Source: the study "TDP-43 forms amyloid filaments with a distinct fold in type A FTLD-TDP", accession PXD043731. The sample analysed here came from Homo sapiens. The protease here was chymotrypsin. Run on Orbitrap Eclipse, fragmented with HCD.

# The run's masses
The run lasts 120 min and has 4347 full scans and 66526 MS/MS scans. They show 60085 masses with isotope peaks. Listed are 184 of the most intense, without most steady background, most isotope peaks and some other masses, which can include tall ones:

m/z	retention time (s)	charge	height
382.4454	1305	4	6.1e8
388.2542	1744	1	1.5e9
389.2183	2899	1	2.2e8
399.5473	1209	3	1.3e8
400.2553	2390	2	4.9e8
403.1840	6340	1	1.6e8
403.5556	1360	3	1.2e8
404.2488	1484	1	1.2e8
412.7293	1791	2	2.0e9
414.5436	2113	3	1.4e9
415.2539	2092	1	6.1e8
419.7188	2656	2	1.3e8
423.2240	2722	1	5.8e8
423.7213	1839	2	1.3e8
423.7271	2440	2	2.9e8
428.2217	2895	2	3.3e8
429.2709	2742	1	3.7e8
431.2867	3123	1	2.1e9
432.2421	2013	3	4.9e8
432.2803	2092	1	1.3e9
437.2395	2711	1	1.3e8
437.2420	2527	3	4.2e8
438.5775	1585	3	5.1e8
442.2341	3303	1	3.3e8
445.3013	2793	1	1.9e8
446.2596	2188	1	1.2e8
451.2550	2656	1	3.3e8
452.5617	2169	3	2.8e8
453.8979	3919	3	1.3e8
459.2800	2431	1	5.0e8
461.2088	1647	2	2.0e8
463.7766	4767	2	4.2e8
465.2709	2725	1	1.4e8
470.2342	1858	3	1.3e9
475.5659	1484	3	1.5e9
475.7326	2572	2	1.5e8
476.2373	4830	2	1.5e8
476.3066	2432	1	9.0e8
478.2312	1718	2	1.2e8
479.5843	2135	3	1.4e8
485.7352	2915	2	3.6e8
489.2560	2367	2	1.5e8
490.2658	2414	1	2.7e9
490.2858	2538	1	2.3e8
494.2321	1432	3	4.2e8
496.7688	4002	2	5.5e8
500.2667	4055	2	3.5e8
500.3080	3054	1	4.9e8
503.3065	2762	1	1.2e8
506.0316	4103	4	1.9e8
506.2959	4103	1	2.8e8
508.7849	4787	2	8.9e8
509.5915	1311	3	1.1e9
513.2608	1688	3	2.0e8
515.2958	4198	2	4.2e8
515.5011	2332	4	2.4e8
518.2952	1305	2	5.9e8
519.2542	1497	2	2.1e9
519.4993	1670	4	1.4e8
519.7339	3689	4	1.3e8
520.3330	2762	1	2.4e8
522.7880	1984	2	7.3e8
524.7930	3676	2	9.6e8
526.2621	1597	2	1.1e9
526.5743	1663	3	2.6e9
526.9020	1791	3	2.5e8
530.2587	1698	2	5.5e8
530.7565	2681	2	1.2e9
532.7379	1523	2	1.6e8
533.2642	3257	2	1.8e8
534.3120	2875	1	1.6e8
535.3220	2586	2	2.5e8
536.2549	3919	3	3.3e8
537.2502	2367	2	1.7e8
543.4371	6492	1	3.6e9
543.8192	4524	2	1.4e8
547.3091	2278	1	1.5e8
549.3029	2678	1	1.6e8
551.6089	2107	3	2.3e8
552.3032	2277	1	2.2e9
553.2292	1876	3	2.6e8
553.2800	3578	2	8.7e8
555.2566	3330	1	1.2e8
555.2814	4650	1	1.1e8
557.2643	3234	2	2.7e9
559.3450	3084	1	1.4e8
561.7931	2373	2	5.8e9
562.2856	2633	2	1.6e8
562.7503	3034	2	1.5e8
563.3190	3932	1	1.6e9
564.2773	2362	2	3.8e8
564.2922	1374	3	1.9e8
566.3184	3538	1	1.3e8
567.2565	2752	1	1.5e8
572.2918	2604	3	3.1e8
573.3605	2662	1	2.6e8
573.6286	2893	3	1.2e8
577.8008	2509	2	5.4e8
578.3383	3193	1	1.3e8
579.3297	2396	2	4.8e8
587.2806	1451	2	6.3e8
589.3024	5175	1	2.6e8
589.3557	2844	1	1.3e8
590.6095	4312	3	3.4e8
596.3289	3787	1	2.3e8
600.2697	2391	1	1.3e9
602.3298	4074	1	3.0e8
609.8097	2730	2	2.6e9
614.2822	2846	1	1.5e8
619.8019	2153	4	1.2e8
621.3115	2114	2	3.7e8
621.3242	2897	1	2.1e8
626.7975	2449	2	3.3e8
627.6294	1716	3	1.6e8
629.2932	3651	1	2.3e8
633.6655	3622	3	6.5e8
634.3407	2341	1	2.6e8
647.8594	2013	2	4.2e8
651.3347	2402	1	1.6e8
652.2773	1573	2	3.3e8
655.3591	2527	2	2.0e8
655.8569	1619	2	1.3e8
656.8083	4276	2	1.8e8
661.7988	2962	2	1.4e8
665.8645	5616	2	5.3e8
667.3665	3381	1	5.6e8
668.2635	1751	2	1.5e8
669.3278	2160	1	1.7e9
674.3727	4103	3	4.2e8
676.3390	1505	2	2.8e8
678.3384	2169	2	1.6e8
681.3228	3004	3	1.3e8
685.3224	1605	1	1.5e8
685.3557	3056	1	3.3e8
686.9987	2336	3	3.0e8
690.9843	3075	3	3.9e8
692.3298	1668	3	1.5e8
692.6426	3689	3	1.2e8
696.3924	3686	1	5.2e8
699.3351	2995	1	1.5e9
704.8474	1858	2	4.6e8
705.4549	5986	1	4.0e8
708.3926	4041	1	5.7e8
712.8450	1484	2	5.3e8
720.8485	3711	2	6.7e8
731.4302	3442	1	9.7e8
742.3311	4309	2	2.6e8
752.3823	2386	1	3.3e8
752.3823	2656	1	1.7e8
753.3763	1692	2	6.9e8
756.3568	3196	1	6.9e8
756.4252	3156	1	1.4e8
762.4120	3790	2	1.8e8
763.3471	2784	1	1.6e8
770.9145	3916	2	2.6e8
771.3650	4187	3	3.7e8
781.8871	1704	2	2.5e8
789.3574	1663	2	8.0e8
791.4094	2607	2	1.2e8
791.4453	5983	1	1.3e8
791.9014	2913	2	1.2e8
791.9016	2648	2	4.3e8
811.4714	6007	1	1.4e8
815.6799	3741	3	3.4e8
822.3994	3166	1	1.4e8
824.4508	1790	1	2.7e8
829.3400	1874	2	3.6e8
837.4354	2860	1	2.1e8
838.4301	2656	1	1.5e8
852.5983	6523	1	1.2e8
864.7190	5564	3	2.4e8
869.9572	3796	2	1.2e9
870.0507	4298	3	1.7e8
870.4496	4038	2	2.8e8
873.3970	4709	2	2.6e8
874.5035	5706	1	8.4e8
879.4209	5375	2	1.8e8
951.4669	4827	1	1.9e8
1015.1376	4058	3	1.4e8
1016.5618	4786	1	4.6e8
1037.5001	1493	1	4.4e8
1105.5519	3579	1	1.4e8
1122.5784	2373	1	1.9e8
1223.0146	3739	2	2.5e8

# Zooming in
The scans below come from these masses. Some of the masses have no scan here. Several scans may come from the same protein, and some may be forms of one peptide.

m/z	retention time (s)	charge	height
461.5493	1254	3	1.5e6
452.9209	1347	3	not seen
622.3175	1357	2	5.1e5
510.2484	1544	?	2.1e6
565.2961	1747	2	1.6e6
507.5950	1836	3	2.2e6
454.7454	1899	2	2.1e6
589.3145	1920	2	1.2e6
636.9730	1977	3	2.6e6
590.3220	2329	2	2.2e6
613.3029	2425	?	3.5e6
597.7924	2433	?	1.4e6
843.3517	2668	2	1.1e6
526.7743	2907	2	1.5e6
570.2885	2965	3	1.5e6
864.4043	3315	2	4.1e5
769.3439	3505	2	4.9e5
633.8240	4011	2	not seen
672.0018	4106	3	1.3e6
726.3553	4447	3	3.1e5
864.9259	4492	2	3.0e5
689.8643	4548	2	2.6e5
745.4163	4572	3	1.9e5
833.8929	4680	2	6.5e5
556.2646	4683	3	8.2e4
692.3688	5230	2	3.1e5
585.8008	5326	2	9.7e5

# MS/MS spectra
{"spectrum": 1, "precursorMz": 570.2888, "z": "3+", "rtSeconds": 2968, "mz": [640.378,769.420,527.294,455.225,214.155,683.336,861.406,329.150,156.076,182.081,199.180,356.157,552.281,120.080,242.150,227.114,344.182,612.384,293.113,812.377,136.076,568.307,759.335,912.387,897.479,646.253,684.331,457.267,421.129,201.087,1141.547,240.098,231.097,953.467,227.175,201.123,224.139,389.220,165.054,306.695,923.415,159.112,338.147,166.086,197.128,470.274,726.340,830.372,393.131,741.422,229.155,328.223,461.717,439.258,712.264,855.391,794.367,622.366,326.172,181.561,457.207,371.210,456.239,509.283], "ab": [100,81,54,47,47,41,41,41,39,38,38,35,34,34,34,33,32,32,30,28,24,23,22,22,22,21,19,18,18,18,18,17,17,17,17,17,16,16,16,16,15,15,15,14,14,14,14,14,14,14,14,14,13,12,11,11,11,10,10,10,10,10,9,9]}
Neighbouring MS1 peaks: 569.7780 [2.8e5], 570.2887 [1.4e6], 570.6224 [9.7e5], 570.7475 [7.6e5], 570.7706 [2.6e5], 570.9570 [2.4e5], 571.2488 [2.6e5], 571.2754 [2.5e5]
Fragment assignments: y1 = 156.08, y2 = 227.11, y3 = 356.16, y4 = 455.23, y5 = 568.31, y6 = 683.34, y7 = 812.38, b4 = 470.27, b5 = 527.29, b6 = 640.38, b7 = 769.42, b8 = 897.48, b10 = 1141.55, y3-H2O = 338.15, y7-H2O = 794.37, y8-NH3 = 923.42, y8-H2O++ = 461.72, b5-H2O = 509.28, b6-H2O = 622.37, a6 = 612.38, a7 = 741.42, int(IAG) = 242.15
Suggested sequence: ERIAGLEQEDLVEAH
ID confidence: 99%
Competing matches: none
Source protein: NAD-dependent protein deacetylase sirtuin-2 (SIRT2, Q8IXJ6)

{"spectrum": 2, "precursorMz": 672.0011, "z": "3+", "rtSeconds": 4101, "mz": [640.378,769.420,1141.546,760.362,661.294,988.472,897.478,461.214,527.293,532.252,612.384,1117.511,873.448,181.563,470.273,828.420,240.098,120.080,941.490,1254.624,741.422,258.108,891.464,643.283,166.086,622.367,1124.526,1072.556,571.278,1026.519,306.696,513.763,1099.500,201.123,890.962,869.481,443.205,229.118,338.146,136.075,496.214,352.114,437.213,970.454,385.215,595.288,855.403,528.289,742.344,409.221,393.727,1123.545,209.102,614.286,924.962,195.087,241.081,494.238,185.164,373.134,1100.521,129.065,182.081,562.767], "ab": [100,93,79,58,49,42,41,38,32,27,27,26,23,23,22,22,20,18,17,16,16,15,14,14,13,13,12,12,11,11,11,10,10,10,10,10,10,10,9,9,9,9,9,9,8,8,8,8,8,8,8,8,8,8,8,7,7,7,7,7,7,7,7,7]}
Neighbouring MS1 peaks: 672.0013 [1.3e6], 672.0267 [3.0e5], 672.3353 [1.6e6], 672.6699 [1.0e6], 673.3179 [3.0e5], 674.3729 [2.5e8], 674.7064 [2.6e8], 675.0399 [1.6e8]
Relative to scan 1, this peptide measures about 305.14 Da heavier. Shared peaks include that scan's b4, b5, b6, b7, b8 and b10. Moved by the same mass: scan 1's y1 to 461.21 (y4 here), y2 to 532.25 (y5 here), y3 to 661.29 (y6 here), y4 to 760.36 (y7 here), y5 to 873.45 (y8 here).
Fragment assignments: y1 = 166.09, y4 = 461.21, y5 = 532.25, y6 = 661.29, y7 = 760.36, y8 = 873.45, y9 = 988.47, y10 = 1117.51, b4 = 470.27, b5 = 527.29, b6 = 640.38, b7 = 769.42, b7++ = 385.22, b8 = 897.48, b9 = 1026.52, b9++ = 513.76, b10 = 1141.55, b10++ = 571.28, b11 = 1254.62, b17++ = 924.96, y4-H2O = 443.21, y6-H2O = 643.28, y7-H2O = 742.34, y9-H2O = 970.45, y10-H2O = 1099.50, y11-H2O++ = 614.29, b6-H2O = 622.37, b10-H2O = 1123.55, b10-NH3 = 1124.53, b10-NH3++ = 562.77, a6 = 612.38, a7 = 741.42, a8 = 869.48, int(AG) = 129.07, int(HG) = 195.09, int(DL-CO) = 201.12, int(AH) = 209.10, int(DL) = 229.12, int(EQ-H2O) = 240.10, int(EQ) = 258.11, int(EAH) = 338.15, int(QED) = 373.13, int(VEAH) = 437.21, immonium F = 120.08
Suggested sequence: ERIAGLEQEDLVEAHGTF
ID confidence: 99%
Competing matches: none
Source protein: NAD-dependent protein deacetylase sirtuin-2 (SIRT2, Q8IXJ6)

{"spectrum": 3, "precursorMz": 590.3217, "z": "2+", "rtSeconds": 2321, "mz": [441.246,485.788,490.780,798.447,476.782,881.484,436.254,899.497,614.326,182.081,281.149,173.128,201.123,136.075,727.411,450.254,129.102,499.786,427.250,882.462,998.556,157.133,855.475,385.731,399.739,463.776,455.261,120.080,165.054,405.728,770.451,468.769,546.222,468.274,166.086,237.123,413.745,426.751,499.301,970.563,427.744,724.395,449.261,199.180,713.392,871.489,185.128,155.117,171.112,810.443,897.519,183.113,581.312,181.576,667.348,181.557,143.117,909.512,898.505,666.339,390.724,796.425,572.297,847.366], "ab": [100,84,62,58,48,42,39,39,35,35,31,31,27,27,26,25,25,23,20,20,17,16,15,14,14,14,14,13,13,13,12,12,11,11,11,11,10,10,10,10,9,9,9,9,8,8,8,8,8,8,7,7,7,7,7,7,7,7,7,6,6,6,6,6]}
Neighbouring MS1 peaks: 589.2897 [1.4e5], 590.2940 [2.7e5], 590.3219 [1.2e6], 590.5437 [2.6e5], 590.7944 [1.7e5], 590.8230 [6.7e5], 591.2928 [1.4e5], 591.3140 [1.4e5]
Fragment assignments: y1 = 182.08, y2 = 281.15, b4 = 499.30, b5 = 614.33, b6 = 727.41, b7 = 798.45, b8 = 899.50, b8++ = 450.25, b9 = 998.56, b9++ = 499.79, b7-H2O++ = 390.72, b8-H2O = 881.48, b8-NH3 = 882.46, b8-H2O++ = 441.25, b9-H2O++ = 490.78, a7 = 770.45, a9 = 970.56, prec-H2O++ = 581.31, int(LA-CO) = 157.13, int(TV-CO) = 173.13, int(TV-H2O) = 183.11, int(LA) = 185.13, int(TV) = 201.12, immonium Y = 136.08
Suggested sequence: DRVKDLATVY
ID confidence: 99%
Competing matches: none
Source protein: Apolipoprotein A-I (APOA1, P02647)

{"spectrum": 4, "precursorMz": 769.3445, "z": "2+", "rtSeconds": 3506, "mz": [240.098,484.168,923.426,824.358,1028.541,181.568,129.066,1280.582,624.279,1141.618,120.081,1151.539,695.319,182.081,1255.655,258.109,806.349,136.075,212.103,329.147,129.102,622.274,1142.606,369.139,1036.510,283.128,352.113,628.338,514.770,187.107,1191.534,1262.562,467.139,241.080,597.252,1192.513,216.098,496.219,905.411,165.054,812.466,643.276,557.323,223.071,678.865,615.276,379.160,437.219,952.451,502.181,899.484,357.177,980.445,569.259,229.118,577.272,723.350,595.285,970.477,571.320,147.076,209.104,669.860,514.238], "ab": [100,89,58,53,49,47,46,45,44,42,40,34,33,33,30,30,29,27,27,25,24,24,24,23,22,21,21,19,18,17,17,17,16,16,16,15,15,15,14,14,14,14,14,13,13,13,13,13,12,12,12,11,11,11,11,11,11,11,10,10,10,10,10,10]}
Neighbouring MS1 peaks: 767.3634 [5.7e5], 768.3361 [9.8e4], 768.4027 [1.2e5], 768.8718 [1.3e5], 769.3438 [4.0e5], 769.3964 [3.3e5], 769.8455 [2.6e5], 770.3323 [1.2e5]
Fragment assignments: y1 = 182.08, y2 = 329.15, y5 = 624.28, y6 = 695.32, y7 = 824.36, y8 = 923.43, y9 = 1036.51, y10 = 1151.54, y11 = 1280.58, b2 = 258.11, b4 = 502.18, y7-H2O = 806.35, y8-H2O = 905.41, y11-H2O = 1262.56, b2-H2O = 240.10, b2-NH3 = 241.08, b3-H2O = 369.14, b4-H2O = 484.17, b5-H2O = 597.25, b11-H2O = 1191.53, b11-NH3 = 1192.51, int(AH) = 209.10, int(DL) = 229.12, immonium F = 120.08, immonium Y = 136.08
Suggested sequence: EQEDLVEAHGTFY
ID confidence: 99%
Competing matches: none
Source protein: NAD-dependent protein deacetylase sirtuin-2 (SIRT2, Q8IXJ6)

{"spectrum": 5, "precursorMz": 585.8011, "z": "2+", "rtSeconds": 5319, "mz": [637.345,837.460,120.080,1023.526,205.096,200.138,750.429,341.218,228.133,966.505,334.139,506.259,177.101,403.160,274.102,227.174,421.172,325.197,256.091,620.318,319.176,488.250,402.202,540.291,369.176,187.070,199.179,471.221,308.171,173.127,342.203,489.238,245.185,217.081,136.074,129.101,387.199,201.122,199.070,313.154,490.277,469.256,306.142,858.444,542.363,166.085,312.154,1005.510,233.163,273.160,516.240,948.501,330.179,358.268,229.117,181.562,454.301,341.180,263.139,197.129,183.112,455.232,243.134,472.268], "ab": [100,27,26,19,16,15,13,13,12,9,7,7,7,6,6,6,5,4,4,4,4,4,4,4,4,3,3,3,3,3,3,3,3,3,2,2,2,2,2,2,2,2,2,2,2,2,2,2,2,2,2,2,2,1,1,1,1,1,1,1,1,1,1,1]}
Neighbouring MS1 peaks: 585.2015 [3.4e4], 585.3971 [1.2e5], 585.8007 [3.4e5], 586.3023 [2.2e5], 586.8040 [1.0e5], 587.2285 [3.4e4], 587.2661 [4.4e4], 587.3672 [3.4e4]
Fragment assignments: y1 = 166.09, y2 = 313.15, y3 = 469.26, y4 = 540.29, y5 = 637.35, y5++ = 319.18, y6 = 750.43, y7 = 837.46, y8 = 966.51, y9 = 1023.53, b2 = 205.10, b3 = 334.14, b4 = 421.17, b8 = 858.44, b9 = 1005.51, y5-NH3 = 620.32, y8-H2O = 948.50, b4-H2O = 403.16, b5-H2O = 516.24, a2 = 177.10, a3 = 306.14, int(SL-CO) = 173.13, int(SL-H2O) = 183.11, int(GE) = 187.07, int(ES-H2O) = 199.07, int(SL) = 201.12, int(ES) = 217.08, int(GES-H2O) = 256.09, int(GES) = 274.10, int(PAR) = 325.20, int(PARF) = 472.27, immonium F = 120.08
Suggested sequence: FGESLPARFF
ID confidence: 99%
Competing matches: none
Source protein: NAD-dependent protein deacetylase sirtuin-2 (SIRT2, Q8IXJ6)

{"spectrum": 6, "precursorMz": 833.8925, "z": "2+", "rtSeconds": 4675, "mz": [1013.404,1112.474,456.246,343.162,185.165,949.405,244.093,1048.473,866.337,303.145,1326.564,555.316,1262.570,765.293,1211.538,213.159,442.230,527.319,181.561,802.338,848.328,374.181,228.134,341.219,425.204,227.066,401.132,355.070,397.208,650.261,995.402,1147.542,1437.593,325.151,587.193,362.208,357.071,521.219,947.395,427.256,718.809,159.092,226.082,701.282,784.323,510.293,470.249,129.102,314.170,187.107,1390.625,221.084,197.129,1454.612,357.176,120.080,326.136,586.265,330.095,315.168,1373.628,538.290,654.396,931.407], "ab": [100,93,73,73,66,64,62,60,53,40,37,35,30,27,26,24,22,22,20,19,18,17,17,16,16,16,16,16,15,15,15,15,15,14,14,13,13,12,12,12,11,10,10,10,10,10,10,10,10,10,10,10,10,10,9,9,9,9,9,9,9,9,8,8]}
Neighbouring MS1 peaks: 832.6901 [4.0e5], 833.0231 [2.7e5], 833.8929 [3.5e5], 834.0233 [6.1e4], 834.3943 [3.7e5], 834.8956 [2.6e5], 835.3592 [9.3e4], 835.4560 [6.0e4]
Fragment assignments: y2 = 303.15, y3 = 374.18, y4 = 521.22, y5 = 650.26, y6 = 765.29, y7 = 866.34, y8 = 1013.40, y9 = 1112.47, y10 = 1211.54, y11 = 1326.56, y12 = 1454.61, b2 = 213.16, b3 = 341.22, b4 = 456.25, b5 = 555.32, y5-CH4SO = 586.27, y7-CH4SO = 802.34, y7-H2O = 848.33, y8-CH4SO = 949.41, y8-H2O = 995.40, y9-CH4SO = 1048.47, y10-CH4SO = 1147.54, y11-CH4SO = 1262.57, y12-CH4SO = 1390.63, y12-NH3 = 1437.59, y12-H2O++ = 718.81, b5-NH3 = 538.29, a2 = 185.17, a5 = 527.32, int(VQ) = 228.13, int(QD) = 244.09, int(DVV) = 314.17, int(VQD) = 343.16, int(VQDV) = 442.23, immonium F = 120.08
Suggested sequence: LVQDVVFTDEM(ox)AHF
ID confidence: 99%
Competing matches: none
Source protein: Catalase (CAT, P04040)

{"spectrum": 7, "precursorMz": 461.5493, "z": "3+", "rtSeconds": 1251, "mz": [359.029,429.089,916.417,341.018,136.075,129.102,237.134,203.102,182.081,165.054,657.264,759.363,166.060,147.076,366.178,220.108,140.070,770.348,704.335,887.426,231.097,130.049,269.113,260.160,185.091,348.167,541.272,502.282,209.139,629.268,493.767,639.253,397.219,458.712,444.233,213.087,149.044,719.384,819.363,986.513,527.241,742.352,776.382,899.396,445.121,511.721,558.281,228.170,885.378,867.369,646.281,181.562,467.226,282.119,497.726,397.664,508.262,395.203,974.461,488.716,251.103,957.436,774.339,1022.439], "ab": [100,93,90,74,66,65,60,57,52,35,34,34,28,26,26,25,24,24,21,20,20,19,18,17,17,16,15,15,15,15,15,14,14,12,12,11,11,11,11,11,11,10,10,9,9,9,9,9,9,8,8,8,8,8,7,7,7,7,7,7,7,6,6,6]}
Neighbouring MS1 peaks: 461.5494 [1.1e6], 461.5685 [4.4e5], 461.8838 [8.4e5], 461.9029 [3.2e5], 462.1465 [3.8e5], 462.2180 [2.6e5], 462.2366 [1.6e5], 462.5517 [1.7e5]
Fragment assignments: y1 = 147.08, y2 = 260.16, y3 = 397.22, y5 = 541.27, y6 = 704.34, y7 = 819.36, y8 = 916.42, y8++ = 458.71, y9++ = 527.24, b2 = 231.10, b4 = 467.23, b8 = 899.40, y1-NH3 = 130.05, b2-H2O = 213.09, a2 = 203.10, int(GSH) = 282.12, int(EVH-H2O) = 348.17, int(EVH) = 366.18, int(GSHI) = 395.20, int(PDYGSH) = 657.26, immonium Y = 136.08
Suggested sequence: TEVHPDYGSHIQ
ID confidence: 99%
Competing matches: none
Source protein: Catalase (CAT, P04040)

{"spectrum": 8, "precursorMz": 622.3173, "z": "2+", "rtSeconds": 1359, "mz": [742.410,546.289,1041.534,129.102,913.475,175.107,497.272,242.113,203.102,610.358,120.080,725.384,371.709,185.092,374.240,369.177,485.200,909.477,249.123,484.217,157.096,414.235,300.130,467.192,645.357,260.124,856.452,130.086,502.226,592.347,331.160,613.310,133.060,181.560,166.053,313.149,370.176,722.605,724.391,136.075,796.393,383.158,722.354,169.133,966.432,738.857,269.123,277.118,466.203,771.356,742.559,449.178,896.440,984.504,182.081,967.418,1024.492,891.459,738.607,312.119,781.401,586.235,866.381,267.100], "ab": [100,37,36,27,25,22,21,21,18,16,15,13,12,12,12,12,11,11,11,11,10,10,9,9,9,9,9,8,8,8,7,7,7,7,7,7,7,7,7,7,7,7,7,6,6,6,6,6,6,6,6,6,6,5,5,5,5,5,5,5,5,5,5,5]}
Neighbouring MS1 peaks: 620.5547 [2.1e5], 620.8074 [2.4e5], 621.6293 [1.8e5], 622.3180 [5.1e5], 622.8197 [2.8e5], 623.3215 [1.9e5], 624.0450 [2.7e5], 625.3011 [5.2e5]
Fragment assignments: y1 = 133.06, y3 = 374.24, y5 = 546.29, y6 = 645.36, y7 = 742.41, y7++ = 371.71, y8 = 856.45, y9 = 913.48, y10 = 984.50, y11 = 1041.53, b2 = 203.10, b3 = 260.12, b4 = 331.16, b6 = 502.23, y7-NH3 = 725.38, y9-NH3 = 896.44, b2-H2O = 185.09, b3-H2O = 242.11, b4-H2O = 313.15, b5-H2O = 370.18, b6-H2O = 484.22, b6-NH3 = 485.20, a2 = 175.11, prec-H2O++ = 613.31, int(VG-CO) = 129.10, int(VG) = 157.10, int(GNP) = 269.12, int(GAGN) = 300.13, int(PVGD) = 369.18, int(GDKL) = 414.24, int(PVGDK) = 497.27, int(PVGDKL) = 610.36
Suggested sequence: TTGAGNPVGDKLN
ID confidence: 99%
Competing matches: none
Source protein: Catalase (CAT, P04040)

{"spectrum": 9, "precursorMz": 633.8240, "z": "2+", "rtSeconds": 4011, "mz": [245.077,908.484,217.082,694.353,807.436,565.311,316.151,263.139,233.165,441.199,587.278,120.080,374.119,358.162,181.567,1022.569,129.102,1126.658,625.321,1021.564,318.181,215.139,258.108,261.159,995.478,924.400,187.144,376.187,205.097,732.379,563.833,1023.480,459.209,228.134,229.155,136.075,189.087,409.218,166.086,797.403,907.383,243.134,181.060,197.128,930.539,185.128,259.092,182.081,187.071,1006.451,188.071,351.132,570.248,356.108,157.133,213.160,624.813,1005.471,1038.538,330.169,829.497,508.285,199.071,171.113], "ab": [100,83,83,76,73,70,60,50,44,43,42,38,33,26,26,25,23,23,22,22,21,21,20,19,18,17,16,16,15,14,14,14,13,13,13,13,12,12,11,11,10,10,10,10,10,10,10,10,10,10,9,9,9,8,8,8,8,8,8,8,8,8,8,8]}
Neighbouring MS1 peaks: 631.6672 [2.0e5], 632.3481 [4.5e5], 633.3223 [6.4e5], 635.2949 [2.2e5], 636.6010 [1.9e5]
Fragment assignments: y1 = 182.08, y3 = 409.22, y4 = 508.29, y5 = 565.31, y6 = 694.35, y7 = 807.44, y8 = 908.48, y9 = 1021.56, b2 = 245.08, b3 = 358.16, b4 = 459.21, b4-H2O = 441.20, a2 = 217.08, a3 = 330.17, prec-NH3++ = 624.81, int(VA) = 171.11, int(EG) = 187.07, int(LT-CO) = 187.14, int(LT-H2O) = 197.13, int(LT) = 215.14, int(GVA) = 228.13, int(EL) = 243.13, immonium Y = 136.08, y9 13C = 1022.57
Suggested sequence: DELTLEGVARY via the M+1 peak
ID confidence: 99%
Competing matches: none
Source protein: NAD-dependent protein deacetylase sirtuin-2 (SIRT2, Q8IXJ6)

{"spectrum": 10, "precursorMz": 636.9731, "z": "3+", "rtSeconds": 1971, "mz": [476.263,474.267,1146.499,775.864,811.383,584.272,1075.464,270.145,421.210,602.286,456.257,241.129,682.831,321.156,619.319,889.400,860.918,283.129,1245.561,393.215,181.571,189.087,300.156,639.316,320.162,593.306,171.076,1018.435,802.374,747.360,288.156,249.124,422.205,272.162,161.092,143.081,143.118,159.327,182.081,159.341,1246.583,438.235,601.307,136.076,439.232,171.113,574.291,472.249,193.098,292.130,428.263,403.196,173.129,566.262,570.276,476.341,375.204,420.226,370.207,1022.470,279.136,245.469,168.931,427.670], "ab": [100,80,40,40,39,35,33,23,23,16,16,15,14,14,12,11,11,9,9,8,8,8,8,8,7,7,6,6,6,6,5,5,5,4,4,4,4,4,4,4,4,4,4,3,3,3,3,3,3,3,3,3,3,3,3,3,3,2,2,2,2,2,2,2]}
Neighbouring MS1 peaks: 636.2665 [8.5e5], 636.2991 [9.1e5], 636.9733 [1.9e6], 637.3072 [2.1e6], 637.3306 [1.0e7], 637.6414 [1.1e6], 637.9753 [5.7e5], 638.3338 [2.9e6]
Fragment assignments: y4 = 476.26, y12++ = 639.32, y13++ = 682.83, y14++ = 747.36, y15++ = 775.86, y16++ = 811.38, y17++ = 860.92, b2 = 189.09, b3 = 288.16, y11-NH3++ = 602.29, y16-H2O++ = 802.37, b2-H2O = 171.08, b3-H2O = 270.15, a2 = 161.09, int(TVA) = 272.16, int(DTVR) = 472.25
Suggested sequence: STVAGESGSADTVRDPRGF
ID confidence: 90%
Competing matches: none
Source protein: Catalase (CAT, P04040)

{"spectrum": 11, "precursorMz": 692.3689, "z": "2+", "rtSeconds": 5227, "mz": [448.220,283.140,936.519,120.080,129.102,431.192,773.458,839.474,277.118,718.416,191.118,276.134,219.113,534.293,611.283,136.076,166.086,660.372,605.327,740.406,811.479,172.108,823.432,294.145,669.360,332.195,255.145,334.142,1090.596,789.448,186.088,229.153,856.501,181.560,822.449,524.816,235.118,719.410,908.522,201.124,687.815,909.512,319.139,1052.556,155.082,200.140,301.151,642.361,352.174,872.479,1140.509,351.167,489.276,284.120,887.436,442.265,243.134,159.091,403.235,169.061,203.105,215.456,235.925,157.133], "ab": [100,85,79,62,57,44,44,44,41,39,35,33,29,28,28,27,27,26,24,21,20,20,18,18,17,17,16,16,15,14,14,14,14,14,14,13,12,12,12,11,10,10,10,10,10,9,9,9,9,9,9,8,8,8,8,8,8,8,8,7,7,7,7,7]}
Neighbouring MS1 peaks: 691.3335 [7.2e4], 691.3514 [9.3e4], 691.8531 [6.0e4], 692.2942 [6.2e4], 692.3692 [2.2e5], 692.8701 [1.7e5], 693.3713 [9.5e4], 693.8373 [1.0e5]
Fragment assignments: y1 = 166.09, y2 = 294.15, y3 = 351.17, y4 = 448.22, y5 = 611.28, b2 = 219.11, b3 = 332.20, b4 = 403.24, b6 = 660.37, b7 = 773.46, b8 = 936.52, b10 = 1090.60, y2-H2O = 276.13, y2-NH3 = 277.12, y3-NH3 = 334.14, y4-NH3 = 431.19, b6-H2O = 642.36, a2 = 191.12, a8 = 908.52, int(PG) = 155.08, int(GQ) = 186.09, int(AK) = 200.14, int(EL) = 243.13, int(PGQ) = 283.14, int(LAKE) = 442.27, int(KELY) = 534.29, immonium F = 120.08, immonium Y = 136.08
Suggested sequence: FALAKELYPGQF
ID confidence: 99%
Competing matches: none
Source protein: NAD-dependent protein deacetylase sirtuin-2 (SIRT2, Q8IXJ6)

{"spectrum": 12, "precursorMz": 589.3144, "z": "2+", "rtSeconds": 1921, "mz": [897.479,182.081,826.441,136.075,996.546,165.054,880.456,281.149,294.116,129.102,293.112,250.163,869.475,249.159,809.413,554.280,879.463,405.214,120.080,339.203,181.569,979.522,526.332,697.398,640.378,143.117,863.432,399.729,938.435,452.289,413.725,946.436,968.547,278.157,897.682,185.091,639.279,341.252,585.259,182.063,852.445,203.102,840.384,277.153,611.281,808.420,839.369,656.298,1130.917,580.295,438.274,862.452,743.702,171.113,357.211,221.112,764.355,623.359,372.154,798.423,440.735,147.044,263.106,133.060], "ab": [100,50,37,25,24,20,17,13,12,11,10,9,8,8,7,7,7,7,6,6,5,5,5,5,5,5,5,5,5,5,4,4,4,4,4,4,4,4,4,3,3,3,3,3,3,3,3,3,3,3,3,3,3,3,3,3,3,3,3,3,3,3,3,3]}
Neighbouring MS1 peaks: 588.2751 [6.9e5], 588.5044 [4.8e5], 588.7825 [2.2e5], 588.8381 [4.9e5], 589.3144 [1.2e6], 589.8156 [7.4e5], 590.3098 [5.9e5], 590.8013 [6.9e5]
Fragment assignments: y1 = 182.08, y2 = 281.15, b3 = 341.25, b5 = 526.33, b6 = 640.38, b7 = 697.40, b8 = 826.44, b8++ = 413.73, b9 = 897.48, b10 = 996.55, b4-NH3 = 438.27, b8-NH3 = 809.41, b8-NH3++ = 405.21, b9-H2O = 879.46, b9-NH3 = 880.46, b10-NH3 = 979.52, a10 = 968.55, int(AV-CO) = 143.12, int(AV) = 171.11, immonium Y = 136.08
Suggested sequence: KLVNANGEAVY
ID confidence: 99%
Competing matches: none
Source protein: Catalase (CAT, P04040)

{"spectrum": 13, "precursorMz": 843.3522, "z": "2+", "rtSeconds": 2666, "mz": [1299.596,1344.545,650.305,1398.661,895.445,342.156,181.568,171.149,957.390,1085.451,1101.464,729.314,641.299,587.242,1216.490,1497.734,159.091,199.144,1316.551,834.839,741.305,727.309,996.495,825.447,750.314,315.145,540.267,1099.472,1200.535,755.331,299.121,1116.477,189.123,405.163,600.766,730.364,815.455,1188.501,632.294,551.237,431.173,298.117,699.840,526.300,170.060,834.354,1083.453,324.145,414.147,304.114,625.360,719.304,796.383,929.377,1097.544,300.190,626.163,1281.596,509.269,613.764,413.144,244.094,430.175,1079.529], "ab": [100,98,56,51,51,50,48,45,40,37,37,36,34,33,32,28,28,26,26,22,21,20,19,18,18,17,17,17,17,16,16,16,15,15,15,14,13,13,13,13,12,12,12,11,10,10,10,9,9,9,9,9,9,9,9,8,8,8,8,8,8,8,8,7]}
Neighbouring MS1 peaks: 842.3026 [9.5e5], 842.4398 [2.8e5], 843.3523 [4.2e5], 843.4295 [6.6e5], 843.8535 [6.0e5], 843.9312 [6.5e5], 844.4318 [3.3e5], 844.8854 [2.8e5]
Fragment assignments: y2 = 342.16, y5 = 729.31, y9 = 1099.47, b5 = 587.24, b7 = 755.33, b9 = 957.39, b10 = 1085.45, b11 = 1216.49, b12 = 1344.55, b13++ = 741.31, y2-H2O = 324.15, a11 = 1188.50, a12 = 1316.55, prec-H2O++ = 834.35, prec-NH3++ = 834.84, immonium W = 159.09
Suggested sequence: (ac)-ADSRDPASDQMQHW
ID confidence: 99%
Competing matches: none
Source protein: Catalase (CAT, P04040)

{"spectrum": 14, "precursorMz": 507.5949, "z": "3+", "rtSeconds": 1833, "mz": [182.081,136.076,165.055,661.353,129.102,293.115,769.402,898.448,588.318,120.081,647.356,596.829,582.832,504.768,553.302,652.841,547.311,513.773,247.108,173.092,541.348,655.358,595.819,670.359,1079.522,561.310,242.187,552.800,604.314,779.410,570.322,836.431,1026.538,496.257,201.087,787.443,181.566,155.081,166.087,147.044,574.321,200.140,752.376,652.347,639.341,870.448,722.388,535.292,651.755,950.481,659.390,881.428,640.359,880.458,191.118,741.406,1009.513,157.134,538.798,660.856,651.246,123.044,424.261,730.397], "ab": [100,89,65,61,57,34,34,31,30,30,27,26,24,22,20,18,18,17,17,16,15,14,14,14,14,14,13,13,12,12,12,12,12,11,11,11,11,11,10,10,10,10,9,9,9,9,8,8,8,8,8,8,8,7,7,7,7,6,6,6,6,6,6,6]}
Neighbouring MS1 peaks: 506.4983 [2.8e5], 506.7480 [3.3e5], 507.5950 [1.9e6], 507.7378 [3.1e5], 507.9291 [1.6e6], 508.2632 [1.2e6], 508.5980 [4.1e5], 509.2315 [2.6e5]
Fragment assignments: y1 = 182.08, y6 = 722.39, y7 = 779.41, y8 = 836.43, y9 = 950.48, y10 = 1079.52, y11++ = 604.31, y12++ = 660.86, b2 = 201.09, b9 = 870.45, b10 = 1026.54, b10++ = 513.77, b11++ = 570.32, b13++ = 670.36, y2-H2O = 293.12, y12-NH3++ = 652.35, b4-H2O = 424.26, b5-H2O = 553.30, b10-NH3 = 1009.51, b10-H2O++ = 504.77, b11-H2O++ = 561.31, b12-H2O++ = 596.83, b13-H2O++ = 661.35, a2 = 173.09, int(LK) = 242.19, immonium Y = 136.08
Suggested sequence: EALKENGGARLAEY
ID confidence: 99%
Competing matches: none
Source protein: Apolipoprotein A-I (APOA1, P02647)

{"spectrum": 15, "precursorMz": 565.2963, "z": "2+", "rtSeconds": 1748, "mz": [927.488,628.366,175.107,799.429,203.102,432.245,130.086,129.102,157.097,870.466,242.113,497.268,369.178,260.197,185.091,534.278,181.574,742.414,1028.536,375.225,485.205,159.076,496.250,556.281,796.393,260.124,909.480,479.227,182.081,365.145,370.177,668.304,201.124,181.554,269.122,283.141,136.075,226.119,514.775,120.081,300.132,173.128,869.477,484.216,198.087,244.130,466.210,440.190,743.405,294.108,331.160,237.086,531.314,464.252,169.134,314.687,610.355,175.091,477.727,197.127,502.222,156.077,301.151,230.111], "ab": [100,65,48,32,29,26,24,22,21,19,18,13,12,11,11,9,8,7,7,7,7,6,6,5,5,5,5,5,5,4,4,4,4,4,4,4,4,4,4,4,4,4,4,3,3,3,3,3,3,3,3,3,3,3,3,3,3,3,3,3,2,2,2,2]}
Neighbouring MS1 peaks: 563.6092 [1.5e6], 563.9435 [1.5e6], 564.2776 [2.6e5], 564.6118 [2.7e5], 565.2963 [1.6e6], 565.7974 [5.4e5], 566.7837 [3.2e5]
Against scan 8, this peptide measures about 114.04 Da lighter. Recurring here: scan 8's b2, b3, b4 and b6. Shifted by that mass, divided by the ion's charge: scan 8's y3 to 260.20 (y2 here), y5 to 432.25 (y4 here), y6 to 531.31 (y5 here), y7 to 628.37 (y6 here), y7++ to 314.69 (y6++ here).
Fragment assignments: y2 = 260.20, y3 = 375.23, y4 = 432.25, y5 = 531.31, y6 = 628.37, y6++ = 314.69, y7 = 742.41, y8 = 799.43, y9 = 870.47, y10 = 927.49, y10++ = 464.25, y11 = 1028.54, y11++ = 514.78, b2 = 203.10, b3 = 260.12, b4 = 331.16, b6 = 502.22, y6-H2O = 610.36, y10-H2O = 909.48, b2-H2O = 185.09, b3-H2O = 242.11, b5-H2O = 370.18, b6-H2O = 484.22, b6-NH3 = 485.21, a2 = 175.11, int(VG-CO) = 129.10, int(VG) = 157.10, int(TG) = 159.08, int(PV-CO) = 169.13, int(PV) = 197.13, int(TGA) = 230.11, int(DK) = 244.13, int(GNP) = 269.12, int(GAGN) = 300.13, int(GDK) = 301.15, int(PVGD) = 369.18, int(PVGDK) = 497.27
Suggested sequence: TTGAGNPVGDKL
ID confidence: 99%
Competing matches: none
Source protein: Catalase (CAT, P04040)

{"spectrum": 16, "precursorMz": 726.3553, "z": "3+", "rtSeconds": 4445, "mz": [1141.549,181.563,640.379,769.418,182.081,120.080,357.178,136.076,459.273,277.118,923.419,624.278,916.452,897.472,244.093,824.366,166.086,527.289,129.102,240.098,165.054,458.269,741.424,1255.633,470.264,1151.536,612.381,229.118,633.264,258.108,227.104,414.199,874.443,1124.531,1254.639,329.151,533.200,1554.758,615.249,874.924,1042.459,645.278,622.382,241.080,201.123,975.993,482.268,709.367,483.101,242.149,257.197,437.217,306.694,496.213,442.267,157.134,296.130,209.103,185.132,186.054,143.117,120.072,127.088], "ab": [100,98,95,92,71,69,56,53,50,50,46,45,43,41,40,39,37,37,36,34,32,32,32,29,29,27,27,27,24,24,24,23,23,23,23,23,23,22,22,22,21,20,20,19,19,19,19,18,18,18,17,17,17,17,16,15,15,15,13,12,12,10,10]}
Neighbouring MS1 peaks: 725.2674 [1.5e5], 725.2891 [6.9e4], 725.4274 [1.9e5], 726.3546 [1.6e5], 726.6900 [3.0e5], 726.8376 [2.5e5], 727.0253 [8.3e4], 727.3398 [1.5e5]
Against scan 2, the neutral mass is about 163.06 Da heavier. Shared peaks include scan 2's b4, b5, b6, b7, b8, b10 and b11. Moved by the same mass: scan 2's y1 to 329.15 (y2 here), y4 to 624.28 (y5 here), y6 to 824.37 (y7 here), y7 to 923.42 (y8 here), y9 to 1151.54 (y10 here).
Fragment assignments: y1 = 182.08, y2 = 329.15, y5 = 624.28, y7 = 824.37, y8 = 923.42, y10 = 1151.54, b4 = 470.26, b5 = 527.29, b6 = 640.38, b7 = 769.42, b8 = 897.47, b10 = 1141.55, b11 = 1254.64, b16++ = 874.44, b10-NH3 = 1124.53, b17-NH3++ = 916.45, a6 = 612.38, a7 = 741.42, int(DL-CO) = 201.12, int(AH) = 209.10, int(DL) = 229.12, int(EQ-H2O) = 240.10, int(IAG) = 242.15, int(EQ) = 258.11, int(VEAH) = 437.22, immonium F = 120.08, immonium Y = 136.08, b11 13C = 1255.63
Suggested sequence: ERIAGLEQEDLVEAHGTFY
ID confidence: 99%
Competing matches: none
Source protein: NAD-dependent protein deacetylase sirtuin-2 (SIRT2, Q8IXJ6)

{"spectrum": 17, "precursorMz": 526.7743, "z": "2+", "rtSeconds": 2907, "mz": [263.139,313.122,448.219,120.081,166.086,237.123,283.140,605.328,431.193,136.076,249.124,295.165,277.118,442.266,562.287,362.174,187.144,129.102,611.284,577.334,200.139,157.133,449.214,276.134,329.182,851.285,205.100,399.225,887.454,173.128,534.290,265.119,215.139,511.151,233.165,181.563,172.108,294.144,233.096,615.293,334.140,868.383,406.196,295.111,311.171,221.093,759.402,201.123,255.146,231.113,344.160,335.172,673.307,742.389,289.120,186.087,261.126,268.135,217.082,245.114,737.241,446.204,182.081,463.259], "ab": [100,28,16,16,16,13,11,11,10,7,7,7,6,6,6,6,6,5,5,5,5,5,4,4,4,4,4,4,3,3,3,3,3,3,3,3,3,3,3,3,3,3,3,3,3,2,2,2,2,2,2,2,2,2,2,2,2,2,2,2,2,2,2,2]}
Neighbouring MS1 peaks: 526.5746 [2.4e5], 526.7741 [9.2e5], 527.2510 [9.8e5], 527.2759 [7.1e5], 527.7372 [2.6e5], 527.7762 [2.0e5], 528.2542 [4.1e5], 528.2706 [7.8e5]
Compared with scan 11, this peptide measures about 331.19 Da lighter. Recurring here: scan 11's y1, y2, y4 and y5. Moved by the same mass: that scan's b6 to 329.18 (b3 here), b7 to 442.27 (b4 here), b8 to 605.33 (b5 here), b10 to 759.40 (b7 here).
Fragment assignments: y1 = 166.09, y2 = 294.14, y4 = 448.22, y5 = 611.28, b2 = 200.14, b3 = 329.18, b4 = 442.27, b5 = 605.33, b7 = 759.40, b8 = 887.45, y2-H2O = 276.13, y2-NH3 = 277.12, y3-NH3 = 334.14, y4-NH3 = 431.19, b3-H2O = 311.17, a5 = 577.33, int(PGQ) = 283.14, int(ELY) = 406.20, int(YPGQ) = 446.20, int(KELY) = 534.29, immonium F = 120.08, immonium Y = 136.08
Suggested sequence: AKELYPGQF
ID confidence: 99%
Competing matches: none
Source protein: NAD-dependent protein deacetylase sirtuin-2 (SIRT2, Q8IXJ6) (or a close relative)

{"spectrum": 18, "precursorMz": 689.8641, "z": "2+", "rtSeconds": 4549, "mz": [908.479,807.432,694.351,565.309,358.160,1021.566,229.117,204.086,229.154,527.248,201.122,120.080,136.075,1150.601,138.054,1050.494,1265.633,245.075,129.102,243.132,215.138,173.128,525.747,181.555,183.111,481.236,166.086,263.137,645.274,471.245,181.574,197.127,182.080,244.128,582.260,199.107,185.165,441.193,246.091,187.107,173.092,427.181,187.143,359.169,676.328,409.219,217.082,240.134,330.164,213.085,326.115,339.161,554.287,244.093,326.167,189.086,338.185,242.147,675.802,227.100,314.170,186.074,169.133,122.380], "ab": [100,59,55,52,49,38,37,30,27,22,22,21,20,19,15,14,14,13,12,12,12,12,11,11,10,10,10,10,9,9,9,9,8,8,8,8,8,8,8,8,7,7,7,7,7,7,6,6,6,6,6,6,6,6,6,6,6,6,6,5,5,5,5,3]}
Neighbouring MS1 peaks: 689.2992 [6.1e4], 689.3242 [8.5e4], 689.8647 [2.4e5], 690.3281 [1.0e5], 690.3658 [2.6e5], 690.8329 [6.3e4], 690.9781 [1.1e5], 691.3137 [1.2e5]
Fragment assignments: y1 = 182.08, y2 = 338.19, y3 = 409.22, y5 = 565.31, y6 = 694.35, y7 = 807.43, y8 = 908.48, y9 = 1021.57, y10 = 1150.60, y11 = 1265.63, b2 = 229.12, b3 = 358.16, b4 = 471.25, y6-NH3++ = 339.16, b5-H2O = 554.29, a2 = 201.12, a3 = 330.16, int(LT-CO) = 187.14, int(LT-H2O) = 197.13, int(LT) = 215.14, int(DE-CO) = 217.08, int(EL) = 243.13, int(DE) = 245.08, immonium Y = 136.08
Suggested sequence: LDELTLEGVARY
ID confidence: 99%
Competing matches: none
Source protein: NAD-dependent protein deacetylase sirtuin-2 (SIRT2, Q8IXJ6)

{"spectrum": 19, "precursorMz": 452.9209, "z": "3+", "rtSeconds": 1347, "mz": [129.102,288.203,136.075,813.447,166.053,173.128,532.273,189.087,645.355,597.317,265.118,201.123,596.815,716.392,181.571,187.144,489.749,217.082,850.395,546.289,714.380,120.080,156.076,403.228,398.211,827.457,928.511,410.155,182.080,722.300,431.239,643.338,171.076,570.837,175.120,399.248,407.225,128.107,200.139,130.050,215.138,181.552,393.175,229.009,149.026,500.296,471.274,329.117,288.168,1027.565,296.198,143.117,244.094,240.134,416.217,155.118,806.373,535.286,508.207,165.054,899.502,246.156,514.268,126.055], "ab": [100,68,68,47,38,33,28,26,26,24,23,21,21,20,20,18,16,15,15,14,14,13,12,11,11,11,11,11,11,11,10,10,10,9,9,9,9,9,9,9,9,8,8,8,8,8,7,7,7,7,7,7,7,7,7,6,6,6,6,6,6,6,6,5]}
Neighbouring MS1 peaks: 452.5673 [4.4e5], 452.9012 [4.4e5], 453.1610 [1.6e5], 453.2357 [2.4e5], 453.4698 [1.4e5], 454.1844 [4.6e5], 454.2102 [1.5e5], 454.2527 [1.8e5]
Fragment assignments: y1 = 175.12, y2 = 288.20, y3 = 403.23, y4 = 532.27, y5 = 645.36, y6 = 716.39, y7 = 813.45, y7++ = 407.23, y8++ = 471.27, y10++ = 570.84, b2 = 217.08, b4 = 416.22, y4-H2O = 514.27, a2 = 189.09
Suggested sequence: SEKAKPALEDLR
ID confidence: 99%
Competing matches: none
Source protein: Apolipoprotein A-I (APOA1, P02647)

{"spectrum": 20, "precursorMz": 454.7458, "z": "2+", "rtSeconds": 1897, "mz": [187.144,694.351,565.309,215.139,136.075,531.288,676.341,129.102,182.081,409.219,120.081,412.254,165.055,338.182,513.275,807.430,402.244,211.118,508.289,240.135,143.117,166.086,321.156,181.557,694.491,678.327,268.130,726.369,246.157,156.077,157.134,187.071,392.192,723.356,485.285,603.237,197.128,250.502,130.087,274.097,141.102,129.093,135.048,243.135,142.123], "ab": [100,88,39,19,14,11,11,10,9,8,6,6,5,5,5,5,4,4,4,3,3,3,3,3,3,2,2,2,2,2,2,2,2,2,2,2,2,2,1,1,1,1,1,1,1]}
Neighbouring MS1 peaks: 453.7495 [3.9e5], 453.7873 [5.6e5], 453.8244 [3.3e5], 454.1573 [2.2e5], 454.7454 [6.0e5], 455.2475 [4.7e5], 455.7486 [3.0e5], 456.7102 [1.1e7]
Relative to scan 18, the neutral mass is about 470.24 Da lighter. The peaks in common include scan 18's y1, y2, y3, y5, y6 and y7.
Fragment assignments: y1 = 182.08, y2 = 338.18, y3 = 409.22, y4 = 508.29, y5 = 565.31, y6 = 694.35, y7 = 807.43, b2 = 215.14, y2-NH3 = 321.16, y3-NH3 = 392.19, y6-H2O = 676.34, b2-H2O = 197.13, a2 = 187.14, int(EG) = 187.07, int(LE) = 243.14, immonium Y = 136.08
Suggested sequence: TLEGVARY
ID confidence: 99%
Competing matches: none
Source protein: NAD-dependent protein deacetylase sirtuin-2 (SIRT2, Q8IXJ6)

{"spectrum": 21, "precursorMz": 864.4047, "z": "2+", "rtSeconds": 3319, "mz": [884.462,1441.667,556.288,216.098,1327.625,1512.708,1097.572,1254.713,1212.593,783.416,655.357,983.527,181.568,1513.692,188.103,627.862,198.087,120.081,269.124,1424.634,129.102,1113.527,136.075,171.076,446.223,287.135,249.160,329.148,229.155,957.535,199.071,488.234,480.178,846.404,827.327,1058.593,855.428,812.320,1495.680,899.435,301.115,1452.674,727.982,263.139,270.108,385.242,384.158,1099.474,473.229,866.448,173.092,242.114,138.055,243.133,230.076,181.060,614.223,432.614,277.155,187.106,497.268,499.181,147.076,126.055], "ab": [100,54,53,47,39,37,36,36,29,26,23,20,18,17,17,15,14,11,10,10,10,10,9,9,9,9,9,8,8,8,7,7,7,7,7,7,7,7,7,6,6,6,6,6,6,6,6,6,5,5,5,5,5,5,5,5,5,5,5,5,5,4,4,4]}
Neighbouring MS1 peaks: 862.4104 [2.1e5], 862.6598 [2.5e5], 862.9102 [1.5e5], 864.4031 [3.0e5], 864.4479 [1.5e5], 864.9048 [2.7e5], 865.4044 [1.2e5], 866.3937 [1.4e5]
Fragment assignments: y2 = 329.15, y4 = 556.29, y5 = 655.36, y6 = 783.42, y7 = 884.46, y8 = 983.53, y9 = 1097.57, y10 = 1212.59, y11 = 1327.63, y12 = 1441.67, y13 = 1512.71, b2 = 216.10, b3 = 287.14, y7-H2O = 866.45, y12-NH3 = 1424.63, y13-NH3 = 1495.68, b2-H2O = 198.09, b2-NH3 = 199.07, b3-H2O = 269.12, b3-NH3 = 270.11, b5-NH3 = 499.18, a2 = 188.10, int(TA) = 173.09, int(ND) = 230.08, int(AND) = 301.12, immonium F = 120.08, immonium Y = 136.08
Suggested sequence: NTANDDNVTQVRAFY
ID confidence: 99%
Competing matches: none
Source protein: Catalase (CAT, P04040)

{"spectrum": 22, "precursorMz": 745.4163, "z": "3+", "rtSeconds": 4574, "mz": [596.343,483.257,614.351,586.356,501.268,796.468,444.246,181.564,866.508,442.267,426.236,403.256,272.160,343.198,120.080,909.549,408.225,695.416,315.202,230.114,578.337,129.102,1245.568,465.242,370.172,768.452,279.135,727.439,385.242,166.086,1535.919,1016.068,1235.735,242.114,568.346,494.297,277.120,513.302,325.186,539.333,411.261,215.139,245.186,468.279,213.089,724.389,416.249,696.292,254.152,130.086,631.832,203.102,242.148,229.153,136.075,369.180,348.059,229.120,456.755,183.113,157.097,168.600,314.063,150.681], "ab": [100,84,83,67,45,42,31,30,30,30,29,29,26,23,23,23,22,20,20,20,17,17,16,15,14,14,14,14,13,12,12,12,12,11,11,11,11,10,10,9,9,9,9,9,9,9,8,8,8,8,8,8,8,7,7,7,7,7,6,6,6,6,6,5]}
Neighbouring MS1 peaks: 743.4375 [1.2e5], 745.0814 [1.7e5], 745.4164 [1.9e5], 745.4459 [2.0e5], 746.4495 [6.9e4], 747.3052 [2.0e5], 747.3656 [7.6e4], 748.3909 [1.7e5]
Fragment assignments: y2 = 229.15, y5 = 539.33, y6 = 596.34, y7 = 695.42, y8 = 796.47, y9 = 909.55, y12 = 1235.74, y15 = 1535.92, y15++ = 768.45, y17++ = 866.51, y21++ = 1016.07, b2 = 203.10, b3-H2O = 242.11, b5-H2O = 370.17, int(TGA) = 230.11, int(PVG) = 254.15
Suggested sequence: TTGAGNPVGDKLNVITVGPRGPL via the M+1 peak
ID confidence: 90%
Competing matches: none
Source protein: Catalase (CAT, P04040)

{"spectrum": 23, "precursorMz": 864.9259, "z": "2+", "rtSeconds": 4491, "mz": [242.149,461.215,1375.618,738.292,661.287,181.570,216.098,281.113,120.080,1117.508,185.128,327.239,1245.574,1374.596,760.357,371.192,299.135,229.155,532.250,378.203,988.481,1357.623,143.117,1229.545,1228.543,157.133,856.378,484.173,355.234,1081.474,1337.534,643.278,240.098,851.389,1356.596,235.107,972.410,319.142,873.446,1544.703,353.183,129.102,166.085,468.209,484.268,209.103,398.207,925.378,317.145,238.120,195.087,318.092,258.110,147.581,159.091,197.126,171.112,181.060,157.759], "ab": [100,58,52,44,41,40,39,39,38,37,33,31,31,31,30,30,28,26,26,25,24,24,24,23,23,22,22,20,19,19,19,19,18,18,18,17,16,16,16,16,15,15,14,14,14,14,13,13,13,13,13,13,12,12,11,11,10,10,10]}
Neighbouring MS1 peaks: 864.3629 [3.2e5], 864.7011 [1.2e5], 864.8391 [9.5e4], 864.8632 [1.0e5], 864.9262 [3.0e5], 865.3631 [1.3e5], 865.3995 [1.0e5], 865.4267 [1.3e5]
Against scan 2, the neutral mass is about 285.14 Da lighter. Shared peaks include that scan's y1, y4, y5, y6, y7, y8, y9 and y10. Moved by the same mass: that scan's b4 to 185.13 (b2 here), b5 to 242.15 (b3 here), b6 to 355.23 (b4 here), b7 to 484.27 (b5 here).
Fragment assignments: y1 = 166.09, y4 = 461.22, y5 = 532.25, y6 = 661.29, y7 = 760.36, y8 = 873.45, y9 = 988.48, y10 = 1117.51, y11 = 1245.57, y12 = 1374.60, y14 = 1544.70, b2 = 185.13, b3 = 242.15, b4 = 355.23, b5 = 484.27, y6-H2O = 643.28, y11-NH3 = 1228.54, y12-H2O = 1356.60, a2 = 157.13, a4 = 327.24, int(GL-CO) = 143.12, int(GL) = 171.11, int(HG) = 195.09, int(AH) = 209.10, int(EQ-H2O) = 240.10, int(EQ) = 258.11, int(LEQ-H2O) = 353.18, int(LEQ) = 371.19, immonium F = 120.08, y11-NH3 13C = 1229.55
Suggested sequence: IAGLEQEDLVEAHGTF
ID confidence: 99%
Competing matches: none
Source protein: NAD-dependent protein deacetylase sirtuin-2 (SIRT2, Q8IXJ6)

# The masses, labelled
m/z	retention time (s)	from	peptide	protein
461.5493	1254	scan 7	TEVHPDYGSHIQ	CAT
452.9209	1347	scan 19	SEKAKPALEDLR	APOA1
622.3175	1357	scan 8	TTGAGNPVGDKLN	CAT
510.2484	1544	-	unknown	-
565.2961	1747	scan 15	TTGAGNPVGDKL	CAT
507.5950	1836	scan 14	EALKENGGARLAEY	APOA1
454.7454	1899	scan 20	TLEGVARY	SIRT2
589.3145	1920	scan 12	KLVNANGEAVY	CAT
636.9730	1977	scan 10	STVAGESGSADTVRDPRGF	CAT
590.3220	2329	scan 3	DRVKDLATVY	APOA1
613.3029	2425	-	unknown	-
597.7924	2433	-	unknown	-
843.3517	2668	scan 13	(ac)-ADSRDPASDQMQHW	CAT
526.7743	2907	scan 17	AKELYPGQF	SIRT2 (or a close relative)
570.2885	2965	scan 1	ERIAGLEQEDLVEAH	SIRT2
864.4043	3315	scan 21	NTANDDNVTQVRAFY	CAT
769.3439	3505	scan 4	EQEDLVEAHGTFY	SIRT2
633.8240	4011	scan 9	DELTLEGVARY via the M+1 peak	SIRT2
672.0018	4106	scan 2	ERIAGLEQEDLVEAHGTF	SIRT2
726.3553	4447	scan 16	ERIAGLEQEDLVEAHGTFY	SIRT2
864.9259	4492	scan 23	IAGLEQEDLVEAHGTF	SIRT2
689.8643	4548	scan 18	LDELTLEGVARY	SIRT2
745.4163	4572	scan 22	TTGAGNPVGDKLNVITVGPRGPL via the M+1 peak	CAT
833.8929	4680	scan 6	LVQDVVFTDEM(ox)AHF	CAT
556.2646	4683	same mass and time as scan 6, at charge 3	LVQDVVFTDEM(ox)AHF	CAT
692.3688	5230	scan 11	FALAKELYPGQF	SIRT2
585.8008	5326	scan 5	FGESLPARFF	SIRT2

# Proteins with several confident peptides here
- Scans 1, 2, 4, 5, 9, 11, 16, 17, 18, 20 and 23: 11 peptides of NAD-dependent protein deacetylase sirtuin-2 (SIRT2, Q8IXJ6). These scans cover residues 59-70, 132-143, 173-191 and 235-244 of its 389 residues. 1 of the peptides could also come from a close relative.
- Scans 3, 14 and 19: 3 peptides of Apolipoprotein A-I (APOA1, P02647). These scans cover residues 33-42, 203-216 and 228-239 of its 267 residues.
- Scans 6, 7, 8, 10, 12, 13, 15, 21 and 22: 9 peptides of Catalase (CAT, P04040). These scans cover residues 2-15, 28-64, 114-132, 221-231, 433-447 and 483-494 of its 527 residues.